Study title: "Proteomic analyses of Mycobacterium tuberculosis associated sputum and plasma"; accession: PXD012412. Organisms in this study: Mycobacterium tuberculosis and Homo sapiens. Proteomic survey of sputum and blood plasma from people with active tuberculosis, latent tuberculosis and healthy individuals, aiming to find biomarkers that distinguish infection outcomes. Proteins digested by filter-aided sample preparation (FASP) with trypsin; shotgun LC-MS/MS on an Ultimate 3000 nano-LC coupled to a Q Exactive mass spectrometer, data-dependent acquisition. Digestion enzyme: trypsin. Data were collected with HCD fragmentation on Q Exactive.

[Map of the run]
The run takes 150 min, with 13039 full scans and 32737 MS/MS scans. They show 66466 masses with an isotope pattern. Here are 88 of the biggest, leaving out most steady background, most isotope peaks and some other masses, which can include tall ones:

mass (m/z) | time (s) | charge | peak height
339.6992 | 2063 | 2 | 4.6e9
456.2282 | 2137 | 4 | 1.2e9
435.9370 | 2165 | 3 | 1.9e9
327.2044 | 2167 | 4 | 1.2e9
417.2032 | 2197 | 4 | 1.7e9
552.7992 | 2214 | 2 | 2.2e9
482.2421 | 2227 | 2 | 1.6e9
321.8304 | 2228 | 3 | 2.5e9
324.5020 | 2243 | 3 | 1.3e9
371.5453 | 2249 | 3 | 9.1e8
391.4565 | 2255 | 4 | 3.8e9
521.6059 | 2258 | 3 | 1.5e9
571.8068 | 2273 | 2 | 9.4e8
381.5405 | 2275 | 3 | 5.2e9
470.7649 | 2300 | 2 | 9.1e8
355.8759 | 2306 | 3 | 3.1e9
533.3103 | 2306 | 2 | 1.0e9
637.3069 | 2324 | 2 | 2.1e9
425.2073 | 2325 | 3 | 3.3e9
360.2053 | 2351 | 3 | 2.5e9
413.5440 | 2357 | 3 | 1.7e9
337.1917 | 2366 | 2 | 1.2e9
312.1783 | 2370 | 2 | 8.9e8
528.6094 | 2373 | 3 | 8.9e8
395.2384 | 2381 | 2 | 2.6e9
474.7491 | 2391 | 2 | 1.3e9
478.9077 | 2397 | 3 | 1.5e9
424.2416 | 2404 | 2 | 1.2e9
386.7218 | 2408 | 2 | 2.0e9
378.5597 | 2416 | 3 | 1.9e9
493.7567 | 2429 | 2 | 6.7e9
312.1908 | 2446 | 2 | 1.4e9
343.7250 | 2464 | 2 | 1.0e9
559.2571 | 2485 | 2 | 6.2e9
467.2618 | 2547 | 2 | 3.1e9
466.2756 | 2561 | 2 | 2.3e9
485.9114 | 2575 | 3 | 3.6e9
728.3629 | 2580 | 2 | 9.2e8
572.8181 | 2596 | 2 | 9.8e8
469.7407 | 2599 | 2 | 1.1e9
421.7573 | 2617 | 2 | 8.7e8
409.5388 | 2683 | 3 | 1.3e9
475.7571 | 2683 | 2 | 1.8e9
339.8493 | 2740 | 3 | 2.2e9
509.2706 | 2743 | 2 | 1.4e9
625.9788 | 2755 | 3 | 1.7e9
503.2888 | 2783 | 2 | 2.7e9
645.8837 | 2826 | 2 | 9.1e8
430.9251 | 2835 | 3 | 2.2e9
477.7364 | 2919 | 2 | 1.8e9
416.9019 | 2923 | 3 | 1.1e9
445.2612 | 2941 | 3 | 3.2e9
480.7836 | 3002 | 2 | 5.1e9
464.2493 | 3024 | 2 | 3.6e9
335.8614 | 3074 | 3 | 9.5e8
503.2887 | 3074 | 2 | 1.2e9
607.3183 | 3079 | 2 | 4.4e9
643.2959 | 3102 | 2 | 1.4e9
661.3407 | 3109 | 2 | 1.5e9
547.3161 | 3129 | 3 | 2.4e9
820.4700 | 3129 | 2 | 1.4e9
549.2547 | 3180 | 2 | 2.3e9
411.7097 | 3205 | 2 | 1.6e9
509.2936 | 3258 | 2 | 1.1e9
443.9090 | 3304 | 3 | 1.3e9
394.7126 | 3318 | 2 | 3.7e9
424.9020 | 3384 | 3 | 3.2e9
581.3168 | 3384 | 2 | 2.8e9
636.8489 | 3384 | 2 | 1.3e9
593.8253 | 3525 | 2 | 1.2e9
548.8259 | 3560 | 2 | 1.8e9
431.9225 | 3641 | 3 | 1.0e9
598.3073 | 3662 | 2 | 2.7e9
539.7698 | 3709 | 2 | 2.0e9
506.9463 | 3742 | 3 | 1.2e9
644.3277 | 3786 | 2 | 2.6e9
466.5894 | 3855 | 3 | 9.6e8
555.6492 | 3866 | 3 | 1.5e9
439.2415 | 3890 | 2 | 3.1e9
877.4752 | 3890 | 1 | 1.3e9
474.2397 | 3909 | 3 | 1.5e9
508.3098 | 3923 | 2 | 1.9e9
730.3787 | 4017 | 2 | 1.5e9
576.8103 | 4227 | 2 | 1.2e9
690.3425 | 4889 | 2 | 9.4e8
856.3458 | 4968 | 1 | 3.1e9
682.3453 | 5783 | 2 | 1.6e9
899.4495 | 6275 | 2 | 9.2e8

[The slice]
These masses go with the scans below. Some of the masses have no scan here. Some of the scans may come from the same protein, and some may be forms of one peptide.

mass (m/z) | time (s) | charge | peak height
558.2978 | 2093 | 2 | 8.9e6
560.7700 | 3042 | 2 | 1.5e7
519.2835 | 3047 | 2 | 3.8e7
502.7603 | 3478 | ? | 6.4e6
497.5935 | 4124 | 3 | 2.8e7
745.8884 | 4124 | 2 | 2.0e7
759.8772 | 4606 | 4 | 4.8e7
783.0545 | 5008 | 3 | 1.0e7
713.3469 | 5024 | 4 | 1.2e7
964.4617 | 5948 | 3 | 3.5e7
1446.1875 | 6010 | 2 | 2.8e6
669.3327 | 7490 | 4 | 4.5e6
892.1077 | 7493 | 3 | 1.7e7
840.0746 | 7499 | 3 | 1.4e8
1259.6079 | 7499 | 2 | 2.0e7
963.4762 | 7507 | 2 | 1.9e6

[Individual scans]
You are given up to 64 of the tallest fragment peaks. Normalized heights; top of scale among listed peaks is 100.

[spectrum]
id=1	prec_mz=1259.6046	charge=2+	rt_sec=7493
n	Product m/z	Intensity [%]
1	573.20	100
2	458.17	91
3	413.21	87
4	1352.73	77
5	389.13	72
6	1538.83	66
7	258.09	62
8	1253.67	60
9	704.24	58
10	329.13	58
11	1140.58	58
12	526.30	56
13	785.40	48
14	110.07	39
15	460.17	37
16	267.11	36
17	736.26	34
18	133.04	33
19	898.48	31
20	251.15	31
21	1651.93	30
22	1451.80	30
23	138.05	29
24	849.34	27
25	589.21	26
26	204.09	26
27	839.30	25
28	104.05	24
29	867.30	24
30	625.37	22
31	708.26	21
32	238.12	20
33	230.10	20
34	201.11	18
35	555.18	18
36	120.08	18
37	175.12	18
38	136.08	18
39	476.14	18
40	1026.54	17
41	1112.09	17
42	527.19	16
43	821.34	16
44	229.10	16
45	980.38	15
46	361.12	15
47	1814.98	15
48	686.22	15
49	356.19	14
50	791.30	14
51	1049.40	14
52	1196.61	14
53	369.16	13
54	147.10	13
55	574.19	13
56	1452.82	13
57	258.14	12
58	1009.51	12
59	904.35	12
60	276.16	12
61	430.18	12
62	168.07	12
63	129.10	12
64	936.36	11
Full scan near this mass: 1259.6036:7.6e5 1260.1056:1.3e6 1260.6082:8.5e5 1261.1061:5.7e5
Explained peaks: 276.16 y2 | 413.21 y3 | 526.30 y4 | 625.37 y5 | 785.40 y6 | 898.48 y7 | 1026.54 y8 | 1140.58 y9 | 1253.67 y10 | 1352.73 y11 | 1451.80 y12 | 1538.83 y13 | 1651.93 y14 | 1814.98 y15 | 229.10 b2 | 389.13 b3 | 460.17 b4 | 589.21 b5 | 704.24 b6 | 867.30 b7 | 980.38 b8 | 129.10 y1-H2O | 258.14 y2-H2O | 1009.51 y8-NH3 | 1049.40 b9-H2O | 201.11 a2 | 839.30 a7 | 230.10 int. PC[Carbamidomethyl]-CO | 251.15 int. LH | 258.09 int. PC[Carbamidomethyl] | 267.11 int. HE | 329.13 int. PC[Carbamidomethyl]A | 356.19 int. LNQ | 361.12 int. C[Carbamidomethyl]AE | 458.17 int. PC[Carbamidomethyl]AE | 476.14 int. C[Carbamidomethyl]AED | 573.20 int. PC[Carbamidomethyl]AED | 736.26 int. PC[Carbamidomethyl]AEDY | 104.05 imm(M) | 110.07 imm(H) | 133.04 imm(C(cam)) | 136.08 imm(Y)
Peptide: MPC[Carbamidomethyl]AEDYLSVVLNQLC[Carbamidomethyl]VLHEK
Match confidence: near certain

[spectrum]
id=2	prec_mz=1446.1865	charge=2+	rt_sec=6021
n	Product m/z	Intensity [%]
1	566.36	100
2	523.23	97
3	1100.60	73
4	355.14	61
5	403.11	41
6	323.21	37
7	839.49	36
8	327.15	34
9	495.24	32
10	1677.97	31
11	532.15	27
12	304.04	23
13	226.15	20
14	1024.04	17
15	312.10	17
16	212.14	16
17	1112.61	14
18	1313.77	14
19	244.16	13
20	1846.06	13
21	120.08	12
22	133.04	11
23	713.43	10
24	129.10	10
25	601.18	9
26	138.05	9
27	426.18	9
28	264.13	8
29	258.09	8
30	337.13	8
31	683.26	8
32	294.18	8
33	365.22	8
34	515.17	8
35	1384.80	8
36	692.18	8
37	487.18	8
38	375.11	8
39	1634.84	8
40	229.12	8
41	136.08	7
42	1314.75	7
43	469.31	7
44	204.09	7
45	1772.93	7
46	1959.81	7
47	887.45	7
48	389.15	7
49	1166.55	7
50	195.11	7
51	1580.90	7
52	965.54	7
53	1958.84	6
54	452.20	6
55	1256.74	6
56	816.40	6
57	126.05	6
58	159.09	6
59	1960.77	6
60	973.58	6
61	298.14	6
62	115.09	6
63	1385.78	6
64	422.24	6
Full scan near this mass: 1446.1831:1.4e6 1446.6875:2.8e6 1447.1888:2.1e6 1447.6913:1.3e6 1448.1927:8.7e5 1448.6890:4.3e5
Explained peaks: 244.16 y2 | 469.31 y4 | 566.36 y5 | 713.43 y6 | 973.58 y8 | 1256.74 y11 | 1313.77 y12 | 1384.80 y13 | 1580.90 y15 | 1677.97 y16 | 839.49 y16^2 | 1846.06 y18 | 1100.60 y21^2 | 304.04 b2 | 403.11 b3 | 532.15 b4 | 692.18 b5 | 129.10 y1-H2O | 226.15 y2-H2O | 375.11 a3 | 195.11 int. PP | 229.12 int. VE | 258.09 int. C[Carbamidomethyl]P | 294.18 int. PPV | 323.21 int. PPK | 355.14 int. C[Carbamidomethyl]PP | 365.22 int. APPV | 389.15 int. C[Carbamidomethyl]VE | 422.24 int. PPVAG | 426.18 int. PC[Carbamidomethyl]PA | 452.20 int. PPC[Carbamidomethyl]P | 515.17 int. C[Carbamidomethyl]PPC[Carbamidomethyl] | 523.23 int. PPC[Carbamidomethyl]PA | 120.08 imm(F) | 133.04 imm(C(cam))
Peptide: C[Pyro-carbamidomethyl]C[Carbamidomethyl]VEC[Carbamidomethyl]PPC[Carbamidomethyl]PAPPVAGPSVFLFPPKPK
Match confidence: very likely

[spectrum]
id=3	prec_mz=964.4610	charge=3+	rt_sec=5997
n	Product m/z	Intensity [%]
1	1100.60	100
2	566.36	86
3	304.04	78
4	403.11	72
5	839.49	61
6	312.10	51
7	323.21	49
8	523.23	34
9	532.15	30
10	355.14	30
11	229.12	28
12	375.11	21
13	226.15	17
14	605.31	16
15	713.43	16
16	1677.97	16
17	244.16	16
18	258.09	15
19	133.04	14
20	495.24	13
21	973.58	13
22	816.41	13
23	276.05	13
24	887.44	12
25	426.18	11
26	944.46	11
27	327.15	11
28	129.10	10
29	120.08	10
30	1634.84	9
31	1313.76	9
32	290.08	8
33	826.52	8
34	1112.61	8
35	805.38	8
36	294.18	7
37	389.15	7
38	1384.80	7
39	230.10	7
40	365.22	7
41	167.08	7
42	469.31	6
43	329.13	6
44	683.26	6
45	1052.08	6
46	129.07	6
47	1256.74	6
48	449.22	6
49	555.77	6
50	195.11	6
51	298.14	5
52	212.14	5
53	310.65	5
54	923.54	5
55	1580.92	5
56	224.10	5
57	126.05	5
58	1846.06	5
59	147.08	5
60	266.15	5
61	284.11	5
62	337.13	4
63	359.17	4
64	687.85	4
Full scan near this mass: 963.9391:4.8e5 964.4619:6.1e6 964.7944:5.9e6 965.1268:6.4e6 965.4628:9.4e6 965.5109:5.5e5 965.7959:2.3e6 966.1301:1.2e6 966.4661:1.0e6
Same neutral mass as scan 2, in a different charge state and at about the same time. Shared peaks include that scan's y11, y12, y13, y15, y16, y16^2, y18 and y21^2.
Explained peaks: 244.16 y2 | 469.31 y4 | 566.36 y5 | 713.43 y6 | 826.52 y7 | 973.58 y8 | 1256.74 y11 | 1313.76 y12 | 1384.80 y13 | 1580.92 y15 | 1677.97 y16 | 839.49 y16^2 | 1846.06 y18 | 923.54 y18^2 | 1052.08 y20^2 | 1100.60 y21^2 | 304.04 b2 | 403.11 b3 | 532.15 b4 | 129.10 y1-H2O | 226.15 y2-H2O | 276.05 a2 | 375.11 a3 | 129.07 int. AG | 195.11 int. PP | 229.12 int. VE | 230.10 int. C[Carbamidomethyl]P-CO | 258.09 int. C[Carbamidomethyl]P | 266.15 int. PAP | 290.08 int. EC[Carbamidomethyl] | 294.18 int. PPV | 323.21 int. PPK | 329.13 int. C[Carbamidomethyl]PA | 355.14 int. C[Carbamidomethyl]PP | 365.22 int. APPV | 389.15 int. C[Carbamidomethyl]VE | 426.18 int. PC[Carbamidomethyl]PA | 523.23 int. PPC[Carbamidomethyl]PA | 120.08 imm(F) | 133.04 imm(C(cam))
Peptide: C[Pyro-carbamidomethyl]C[Carbamidomethyl]VEC[Carbamidomethyl]PPC[Carbamidomethyl]PAPPVAGPSVFLFPPKPK
Match confidence: very likely

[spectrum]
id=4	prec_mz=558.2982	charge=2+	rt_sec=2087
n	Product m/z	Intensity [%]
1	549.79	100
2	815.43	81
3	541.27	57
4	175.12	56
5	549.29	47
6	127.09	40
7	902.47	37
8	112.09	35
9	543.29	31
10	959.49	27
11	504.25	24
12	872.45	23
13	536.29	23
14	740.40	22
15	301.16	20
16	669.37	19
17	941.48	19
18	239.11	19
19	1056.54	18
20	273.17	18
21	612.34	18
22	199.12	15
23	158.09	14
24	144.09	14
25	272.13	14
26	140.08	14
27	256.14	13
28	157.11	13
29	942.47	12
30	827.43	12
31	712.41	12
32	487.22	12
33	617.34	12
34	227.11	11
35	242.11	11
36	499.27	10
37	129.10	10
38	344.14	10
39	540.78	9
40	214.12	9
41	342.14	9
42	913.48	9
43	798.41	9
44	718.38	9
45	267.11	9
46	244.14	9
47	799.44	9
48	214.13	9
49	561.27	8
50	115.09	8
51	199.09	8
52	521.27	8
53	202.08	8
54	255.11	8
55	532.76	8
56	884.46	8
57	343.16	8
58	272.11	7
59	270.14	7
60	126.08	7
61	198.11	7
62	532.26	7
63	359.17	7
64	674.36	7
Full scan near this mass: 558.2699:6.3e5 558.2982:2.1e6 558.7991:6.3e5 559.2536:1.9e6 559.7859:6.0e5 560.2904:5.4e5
Explained peaks: 175.12 y1 | 561.27 y6 | 902.47 y9 | 214.13 b2 | 740.40 b7 | 827.43 b8 | 884.46 b9 | 941.48 b10 | 157.11 y1-H2O | 158.09 y1-NH3 | 272.13 y3-NH3 | 359.17 y4-NH3 | 521.27 y10-NH3^2 | 712.41 a7 | 799.44 a8 | 913.48 a10 | 549.29 parent-H2O^2 | 549.79 parent-NH3^2 | 202.08 int. SGG | 112.09 imm(R-NH3)
Peptide: GRLLDANSGGR
Match confidence: near certain

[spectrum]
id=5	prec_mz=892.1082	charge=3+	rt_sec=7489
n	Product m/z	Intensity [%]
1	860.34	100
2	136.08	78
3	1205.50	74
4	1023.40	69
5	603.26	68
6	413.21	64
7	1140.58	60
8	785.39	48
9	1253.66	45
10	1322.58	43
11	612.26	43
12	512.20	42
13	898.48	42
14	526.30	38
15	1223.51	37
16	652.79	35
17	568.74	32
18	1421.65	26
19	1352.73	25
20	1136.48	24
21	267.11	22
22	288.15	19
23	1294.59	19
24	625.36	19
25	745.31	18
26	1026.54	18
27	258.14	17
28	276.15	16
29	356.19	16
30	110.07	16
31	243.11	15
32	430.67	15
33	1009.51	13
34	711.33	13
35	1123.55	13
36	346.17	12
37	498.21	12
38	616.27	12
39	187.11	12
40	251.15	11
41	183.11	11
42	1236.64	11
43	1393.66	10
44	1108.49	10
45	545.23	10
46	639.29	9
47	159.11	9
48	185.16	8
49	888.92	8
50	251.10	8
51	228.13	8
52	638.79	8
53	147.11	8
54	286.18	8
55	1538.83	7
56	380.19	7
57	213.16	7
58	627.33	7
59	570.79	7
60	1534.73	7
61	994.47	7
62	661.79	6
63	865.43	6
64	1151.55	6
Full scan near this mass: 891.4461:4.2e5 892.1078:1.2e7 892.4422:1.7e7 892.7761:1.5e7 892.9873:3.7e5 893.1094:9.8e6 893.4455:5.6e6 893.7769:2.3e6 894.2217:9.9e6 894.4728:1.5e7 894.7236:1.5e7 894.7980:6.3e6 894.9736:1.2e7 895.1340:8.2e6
Compared with scan 1, the neutral mass is about 156.11 Da heavier. Shared peaks include that scan's y5, y6, y7, y8, y9, y10, y11 and y13. Moved by the same mass: that scan's b3 to 545.23 (b4 here), b4 to 616.27 (b5 here), b5 to 745.31 (b6 here), b6 to 860.34 (b7 here), b7 to 1023.40 (b8 here).
Explained peaks: 147.11 y1 | 276.15 y2 | 413.21 y3 | 526.30 y4 | 625.36 y5 | 785.39 y6 | 898.48 y7 | 1026.54 y8 | 1140.58 y9 | 570.79 y9^2 | 1253.66 y10 | 627.33 y10^2 | 1352.73 y11 | 1538.83 y13 | 288.15 b2 | 545.23 b4 | 616.27 b5 | 745.31 b6 | 860.34 b7 | 430.67 b7^2 | 1023.40 b8 | 512.20 b8^2 | 1136.48 b9 | 568.74 b9^2 | 1223.51 b10 | 612.26 b10^2 | 1322.58 b11 | 661.79 b11^2 | 1421.65 b12 | 711.33 b12^2 | 1534.73 b13 | 888.92 b15^2 | 258.14 y2-H2O | 1009.51 y8-NH3 | 1123.55 y9-NH3 | 1236.64 y10-NH3 | 1205.50 b10-H2O | 603.26 b10-H2O^2 | 652.79 b11-H2O^2 | 1108.49 a9 | 1294.59 a11 | 1393.66 a12 | 159.11 int. SV-CO | 185.16 int. VL-CO | 187.11 int. SV | 213.16 int. VL | 228.13 int. LN | 243.11 int. NQ | 251.15 int. LH | 267.11 int. HE | 286.18 int. SVV | 356.19 int. LNQ | 380.19 int. LHE | 110.07 imm(H) | 136.08 imm(Y)
Peptide: RMPC[Carbamidomethyl]AEDYLSVVLNQLC[Carbamidomethyl]VLHEK
Match confidence: near certain

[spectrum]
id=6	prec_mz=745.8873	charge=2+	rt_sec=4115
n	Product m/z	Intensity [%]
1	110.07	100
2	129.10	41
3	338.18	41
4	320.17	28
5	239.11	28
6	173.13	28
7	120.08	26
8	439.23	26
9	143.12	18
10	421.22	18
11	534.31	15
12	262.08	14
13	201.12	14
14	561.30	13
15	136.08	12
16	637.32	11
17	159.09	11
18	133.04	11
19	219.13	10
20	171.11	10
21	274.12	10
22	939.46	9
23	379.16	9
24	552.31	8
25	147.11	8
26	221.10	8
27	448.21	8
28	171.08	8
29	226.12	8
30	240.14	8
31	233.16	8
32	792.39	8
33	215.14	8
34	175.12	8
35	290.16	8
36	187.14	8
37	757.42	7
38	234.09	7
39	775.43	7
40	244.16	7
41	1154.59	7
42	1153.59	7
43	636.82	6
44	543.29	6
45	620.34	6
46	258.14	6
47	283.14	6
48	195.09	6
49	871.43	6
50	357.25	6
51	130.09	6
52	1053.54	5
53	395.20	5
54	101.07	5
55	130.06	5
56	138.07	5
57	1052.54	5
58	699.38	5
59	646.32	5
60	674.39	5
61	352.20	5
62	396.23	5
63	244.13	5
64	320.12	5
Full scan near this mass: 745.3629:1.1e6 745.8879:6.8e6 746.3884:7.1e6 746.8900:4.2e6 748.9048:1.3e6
Explained peaks: 219.13 y2 | 379.16 y3 | 620.34 y5 | 792.39 y7 | 939.46 y8 | 1052.54 y9 | 1153.59 y10 | 201.12 b2 | 338.18 b3 | 439.23 b4 | 552.31 b5 | 699.38 b6 | 871.43 b8 | 636.82 b11^2 | 320.17 b3-H2O | 421.22 b4-H2O | 534.31 b5-H2O | 173.13 a2 | 187.14 int. TL-CO | 215.14 int. TL | 221.10 int. HT-H2O | 234.09 int. C[Carbamidomethyl]T-CO | 239.11 int. HT | 244.13 int. DK | 262.08 int. C[Carbamidomethyl]T | 274.12 int. LC[Carbamidomethyl] | 320.12 int. FGD | 352.20 int. LHT | 110.07 imm(H) | 120.08 imm(F) | 133.04 imm(C(cam)) | 1053.54 y9 isotope | 1154.59 y10 isotope
Peptide: SLHTLFGDKLC[Carbamidomethyl]TV
Match confidence: near certain

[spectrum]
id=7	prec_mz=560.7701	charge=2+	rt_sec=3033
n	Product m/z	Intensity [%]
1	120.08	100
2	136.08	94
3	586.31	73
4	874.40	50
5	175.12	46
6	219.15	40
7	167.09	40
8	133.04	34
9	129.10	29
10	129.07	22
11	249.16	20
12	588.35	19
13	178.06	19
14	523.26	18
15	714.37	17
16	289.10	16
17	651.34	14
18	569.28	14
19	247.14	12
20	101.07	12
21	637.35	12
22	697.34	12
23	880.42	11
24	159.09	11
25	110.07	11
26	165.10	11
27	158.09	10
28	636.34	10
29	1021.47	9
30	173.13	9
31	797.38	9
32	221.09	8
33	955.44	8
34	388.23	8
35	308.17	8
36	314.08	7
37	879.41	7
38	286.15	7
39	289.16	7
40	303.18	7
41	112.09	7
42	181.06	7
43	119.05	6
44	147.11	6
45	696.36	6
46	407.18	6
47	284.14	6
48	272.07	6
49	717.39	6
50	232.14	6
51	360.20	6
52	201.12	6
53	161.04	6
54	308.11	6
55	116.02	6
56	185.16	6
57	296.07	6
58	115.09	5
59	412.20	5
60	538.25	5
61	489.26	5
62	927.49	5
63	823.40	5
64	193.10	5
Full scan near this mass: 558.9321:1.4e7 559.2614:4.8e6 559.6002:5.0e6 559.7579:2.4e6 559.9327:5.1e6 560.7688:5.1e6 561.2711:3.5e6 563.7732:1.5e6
Explained peaks: 175.12 y1 | 303.18 y2 | 489.26 y3 | 586.31 y4 | 714.37 y5 | 874.40 y6 | 1021.47 y7 | 247.14 b2 | 407.18 b3 | 158.09 y1-NH3 | 286.15 y2-NH3 | 569.28 y4-NH3 | 697.34 y5-NH3 | 219.15 a2 | 284.14 int. PW | 289.10 int. C[Carbamidomethyl]Q | 308.11 int. FC[Carbamidomethyl] | 412.20 int. QPW | 101.07 imm(Q) | 112.09 imm(R-NH3) | 120.08 imm(F) | 133.04 imm(C(cam)) | 159.09 imm(W)
Peptide: VFC[Carbamidomethyl]QPWQR
Match confidence: near certain

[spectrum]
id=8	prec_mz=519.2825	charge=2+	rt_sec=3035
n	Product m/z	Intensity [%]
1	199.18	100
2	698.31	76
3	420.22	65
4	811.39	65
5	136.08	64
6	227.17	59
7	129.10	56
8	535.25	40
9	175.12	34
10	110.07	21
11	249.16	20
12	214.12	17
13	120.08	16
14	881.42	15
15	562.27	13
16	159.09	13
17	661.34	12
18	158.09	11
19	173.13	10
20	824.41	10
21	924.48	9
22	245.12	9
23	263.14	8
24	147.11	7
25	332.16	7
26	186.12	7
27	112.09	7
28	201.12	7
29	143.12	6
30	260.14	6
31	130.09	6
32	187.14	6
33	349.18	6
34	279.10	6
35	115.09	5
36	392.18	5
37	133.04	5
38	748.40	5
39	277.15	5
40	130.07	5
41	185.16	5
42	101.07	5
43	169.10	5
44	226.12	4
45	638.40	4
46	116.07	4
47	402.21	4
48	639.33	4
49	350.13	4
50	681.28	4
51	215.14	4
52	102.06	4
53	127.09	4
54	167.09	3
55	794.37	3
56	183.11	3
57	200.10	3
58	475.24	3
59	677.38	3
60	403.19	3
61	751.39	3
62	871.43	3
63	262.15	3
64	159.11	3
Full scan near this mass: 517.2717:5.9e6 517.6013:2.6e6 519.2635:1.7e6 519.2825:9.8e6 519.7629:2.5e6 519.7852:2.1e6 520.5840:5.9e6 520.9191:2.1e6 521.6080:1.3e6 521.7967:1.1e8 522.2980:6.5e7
Explained peaks: 175.12 y1 | 262.15 y2 | 349.18 y3 | 420.22 y4 | 535.25 y5 | 698.31 y6 | 811.39 y7 | 924.48 y8 | 227.17 b2 | 158.09 y1-NH3 | 245.12 y2-NH3 | 332.16 y3-NH3 | 402.21 y4-H2O | 403.19 y4-NH3 | 681.28 y6-NH3 | 794.37 y7-NH3 | 199.18 a2 | 249.16 int. IY-CO | 277.15 int. IY | 279.10 int. YD | 350.13 int. YDA | 392.18 int. IYD | 112.09 imm(R-NH3) | 136.08 imm(Y)
Peptide: LLIYDASSR
Match confidence: near certain

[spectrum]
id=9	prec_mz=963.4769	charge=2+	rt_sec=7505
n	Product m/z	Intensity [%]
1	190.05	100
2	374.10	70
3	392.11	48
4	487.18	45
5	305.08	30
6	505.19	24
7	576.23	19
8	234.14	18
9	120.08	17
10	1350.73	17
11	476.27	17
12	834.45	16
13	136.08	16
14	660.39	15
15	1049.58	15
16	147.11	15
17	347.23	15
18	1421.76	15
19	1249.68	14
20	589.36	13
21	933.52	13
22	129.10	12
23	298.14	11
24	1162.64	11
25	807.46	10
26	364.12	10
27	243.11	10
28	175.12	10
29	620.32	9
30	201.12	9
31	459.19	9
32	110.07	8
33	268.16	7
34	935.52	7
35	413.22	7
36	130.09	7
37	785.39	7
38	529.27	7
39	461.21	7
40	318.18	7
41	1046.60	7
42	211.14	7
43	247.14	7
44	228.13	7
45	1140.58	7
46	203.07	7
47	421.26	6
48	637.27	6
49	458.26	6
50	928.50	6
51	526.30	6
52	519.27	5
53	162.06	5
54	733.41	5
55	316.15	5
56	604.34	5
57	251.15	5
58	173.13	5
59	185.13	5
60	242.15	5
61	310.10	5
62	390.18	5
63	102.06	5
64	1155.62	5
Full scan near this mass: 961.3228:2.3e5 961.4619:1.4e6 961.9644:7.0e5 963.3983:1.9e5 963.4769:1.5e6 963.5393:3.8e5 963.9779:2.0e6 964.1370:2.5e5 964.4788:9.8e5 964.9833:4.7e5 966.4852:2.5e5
Explained peaks: 147.11 y1 | 234.14 y2 | 347.23 y3 | 476.27 y4 | 589.36 y5 | 660.39 y6 | 807.46 y7 | 935.52 y8 | 1162.64 y10 | 1249.68 y11 | 1350.73 y12 | 1421.76 y13 | 190.05 b1 | 305.08 b2 | 392.11 b3 | 505.19 b4 | 576.23 b5 | 129.10 y1-H2O | 130.09 y1-NH3 | 458.26 y4-H2O | 374.10 b3-H2O | 487.18 b4-H2O | 162.06 a1 | 364.12 a3 | 173.13 int. SL-CO | 185.13 int. LA | 201.12 int. SL | 203.07 int. DS | 228.13 int. IN | 243.11 int. NQ | 298.14 int. DSL-H2O | 316.15 int. DSL | 390.18 int. NQF | 461.21 int. NQFA | 102.06 imm(E) | 120.08 imm(F)
Peptide: [Acetyl]-M[Oxidation]DSLATSINQFALELSK
Match confidence: near certain

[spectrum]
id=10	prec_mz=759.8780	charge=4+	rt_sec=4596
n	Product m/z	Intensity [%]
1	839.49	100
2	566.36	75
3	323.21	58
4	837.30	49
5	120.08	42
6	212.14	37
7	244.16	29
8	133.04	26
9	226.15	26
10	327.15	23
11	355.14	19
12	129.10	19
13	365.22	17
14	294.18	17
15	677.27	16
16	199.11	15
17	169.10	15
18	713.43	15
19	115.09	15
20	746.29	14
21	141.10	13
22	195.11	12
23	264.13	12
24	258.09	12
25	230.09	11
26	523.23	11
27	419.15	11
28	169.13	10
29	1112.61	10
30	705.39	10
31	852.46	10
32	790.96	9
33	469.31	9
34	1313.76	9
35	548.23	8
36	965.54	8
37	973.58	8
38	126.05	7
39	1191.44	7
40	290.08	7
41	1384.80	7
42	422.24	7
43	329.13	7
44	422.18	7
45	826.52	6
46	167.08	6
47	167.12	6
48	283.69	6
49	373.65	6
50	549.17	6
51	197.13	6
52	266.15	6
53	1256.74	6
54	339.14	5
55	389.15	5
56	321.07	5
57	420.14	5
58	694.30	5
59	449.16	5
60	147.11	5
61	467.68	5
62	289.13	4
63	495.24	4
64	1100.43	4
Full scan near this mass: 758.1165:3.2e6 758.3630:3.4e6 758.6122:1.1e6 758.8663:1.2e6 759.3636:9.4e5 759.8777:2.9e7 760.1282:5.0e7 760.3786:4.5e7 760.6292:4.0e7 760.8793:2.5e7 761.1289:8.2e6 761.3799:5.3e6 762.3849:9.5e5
Against scan 3, the neutral mass is about 145.12 Da heavier. Recurring here: scan 3's y5, y6, y7, y8, y11, y12, y13 and y16^2. Shifted by that mass: that scan's b2 to 449.16 (b3 here), b3 to 548.23 (b4 here), b4 to 677.27 (b5 here).
Explained peaks: 147.11 y1 | 244.16 y2 | 469.31 y4 | 566.36 y5 | 283.69 y5^2 | 713.43 y6 | 826.52 y7 | 973.58 y8 | 1256.74 y11 | 1313.76 y12 | 1384.80 y13 | 790.96 y15^2 | 839.49 y16^2 | 289.13 b2 | 449.16 b3 | 548.23 b4 | 677.27 b5 | 339.14 b5^2 | 837.30 b6 | 419.15 b6^2 | 467.68 b7^2 | 1191.44 b9 | 129.10 y1-H2O | 226.15 y2-H2O | 141.10 int. PA-CO | 167.12 int. PP-CO | 169.10 int. PA | 169.13 int. PV-CO | 195.11 int. PP | 197.13 int. PV | 230.09 int. C[Carbamidomethyl]P-CO | 258.09 int. C[Carbamidomethyl]P | 266.15 int. PAP | 290.08 int. EC[Carbamidomethyl] | 294.18 int. PPV | 321.07 int. C[Carbamidomethyl]C[Carbamidomethyl] | 323.21 int. PPK | 329.13 int. C[Carbamidomethyl]PA | 355.14 int. C[Carbamidomethyl]PP | 365.22 int. APPV | 389.15 int. C[Carbamidomethyl]VE | 420.14 int. C[Carbamidomethyl]C[Carbamidomethyl]V | 422.24 int. PPVAG | 523.23 int. PPC[Carbamidomethyl]PA | 120.08 imm(F) | 133.04 imm(C(cam))
Peptide: KC[Carbamidomethyl]C[Carbamidomethyl]VEC[Carbamidomethyl]PPC[Carbamidomethyl]PAPPVAGPSVFLFPPKPK
Match confidence: near certain

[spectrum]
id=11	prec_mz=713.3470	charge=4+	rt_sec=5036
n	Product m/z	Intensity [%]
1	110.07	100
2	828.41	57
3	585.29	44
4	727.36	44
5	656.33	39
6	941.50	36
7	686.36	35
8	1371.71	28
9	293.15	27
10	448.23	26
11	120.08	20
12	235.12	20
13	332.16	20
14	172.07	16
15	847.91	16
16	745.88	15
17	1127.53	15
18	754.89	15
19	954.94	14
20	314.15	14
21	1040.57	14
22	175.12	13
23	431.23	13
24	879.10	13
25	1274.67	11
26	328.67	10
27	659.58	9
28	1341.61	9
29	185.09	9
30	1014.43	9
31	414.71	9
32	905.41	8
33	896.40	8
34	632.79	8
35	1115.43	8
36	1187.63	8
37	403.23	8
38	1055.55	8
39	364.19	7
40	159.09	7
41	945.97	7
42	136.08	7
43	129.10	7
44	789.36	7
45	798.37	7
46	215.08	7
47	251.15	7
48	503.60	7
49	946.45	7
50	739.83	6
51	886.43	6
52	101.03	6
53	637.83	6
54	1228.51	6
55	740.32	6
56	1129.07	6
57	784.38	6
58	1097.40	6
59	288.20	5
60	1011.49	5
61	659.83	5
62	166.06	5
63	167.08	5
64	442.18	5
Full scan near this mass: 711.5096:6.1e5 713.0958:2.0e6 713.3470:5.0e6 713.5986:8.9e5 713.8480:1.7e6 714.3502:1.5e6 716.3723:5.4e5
Explained peaks: 175.12 y1 | 288.20 y2 | 448.23 y3 | 585.29 y4 | 293.15 y4^2 | 656.33 y5 | 328.67 y5^2 | 727.36 y6 | 364.19 y6^2 | 828.41 y7 | 414.71 y7^2 | 941.50 y8 | 659.83 b13-H2O^2 | 946.45 b18-H2O^2 | 110.07 imm(H) | 136.08 imm(Y) | 159.09 imm(W)
Peptide: KDASGITC[Carbamidomethyl]GGIYIGGC[Carbamidomethyl]WILTAAHC[Carbamidomethyl]LR
Match confidence: very likely

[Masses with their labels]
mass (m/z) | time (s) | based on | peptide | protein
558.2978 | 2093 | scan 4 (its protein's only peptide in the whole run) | GRLLDANSGGR | RBMXL3 (rests on one peptide)
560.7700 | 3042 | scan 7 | VFC[Carbamidomethyl]QPWQR | CFI
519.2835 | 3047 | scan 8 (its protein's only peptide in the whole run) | LLIYDASSR | IGKV3D-20 (rests on one peptide)
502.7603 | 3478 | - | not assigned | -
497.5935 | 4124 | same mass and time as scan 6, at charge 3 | SLHTLFGDKLC[Carbamidomethyl]TV | ALB
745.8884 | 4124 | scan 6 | SLHTLFGDKLC[Carbamidomethyl]TV | ALB
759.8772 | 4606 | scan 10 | KC[Carbamidomethyl]C[Carbamidomethyl]VEC[Carbamidomethyl]PPC[Carbamidomethyl]PAPPVAGPSVFLFPPKPK | IGHG2
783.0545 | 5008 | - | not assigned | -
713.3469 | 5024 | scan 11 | KDASGITC[Carbamidomethyl]GGIYIGGC[Carbamidomethyl]WILTAAHC[Carbamidomethyl]LR | CFI
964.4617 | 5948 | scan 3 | C[Pyro-carbamidomethyl]C[Carbamidomethyl]VEC[Carbamidomethyl]PPC[Carbamidomethyl]PAPPVAGPSVFLFPPKPK | IGHG2
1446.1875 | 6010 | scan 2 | C[Pyro-carbamidomethyl]C[Carbamidomethyl]VEC[Carbamidomethyl]PPC[Carbamidomethyl]PAPPVAGPSVFLFPPKPK | IGHG2
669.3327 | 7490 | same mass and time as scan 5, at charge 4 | RMPC[Carbamidomethyl]AEDYLSVVLNQLC[Carbamidomethyl]VLHEK | ALB
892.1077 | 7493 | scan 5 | RMPC[Carbamidomethyl]AEDYLSVVLNQLC[Carbamidomethyl]VLHEK | ALB
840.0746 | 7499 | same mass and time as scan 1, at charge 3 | MPC[Carbamidomethyl]AEDYLSVVLNQLC[Carbamidomethyl]VLHEK | ALB
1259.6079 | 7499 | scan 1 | MPC[Carbamidomethyl]AEDYLSVVLNQLC[Carbamidomethyl]VLHEK | ALB
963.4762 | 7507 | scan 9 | [Acetyl]-M[Oxidation]DSLATSINQFALELSK | SERPINB10

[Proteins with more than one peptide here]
- Scans 1, 5 and 6: 3 peptides of Albumin (ALB, P02768). These scans cover residues 89-101 and 469-490 of its 609 residues.
- Scans 2, 3 and 10: 2 peptides of Immunoglobulin heavy constant gamma 2 (IGHG2, P01859). These scans cover residues 101-127 of its 395 residues.
- Scans 7 and 11: 2 peptides of Complement factor I (CFI, P05156). These scans cover residues 46-53 and 358-383 of its 583 residues.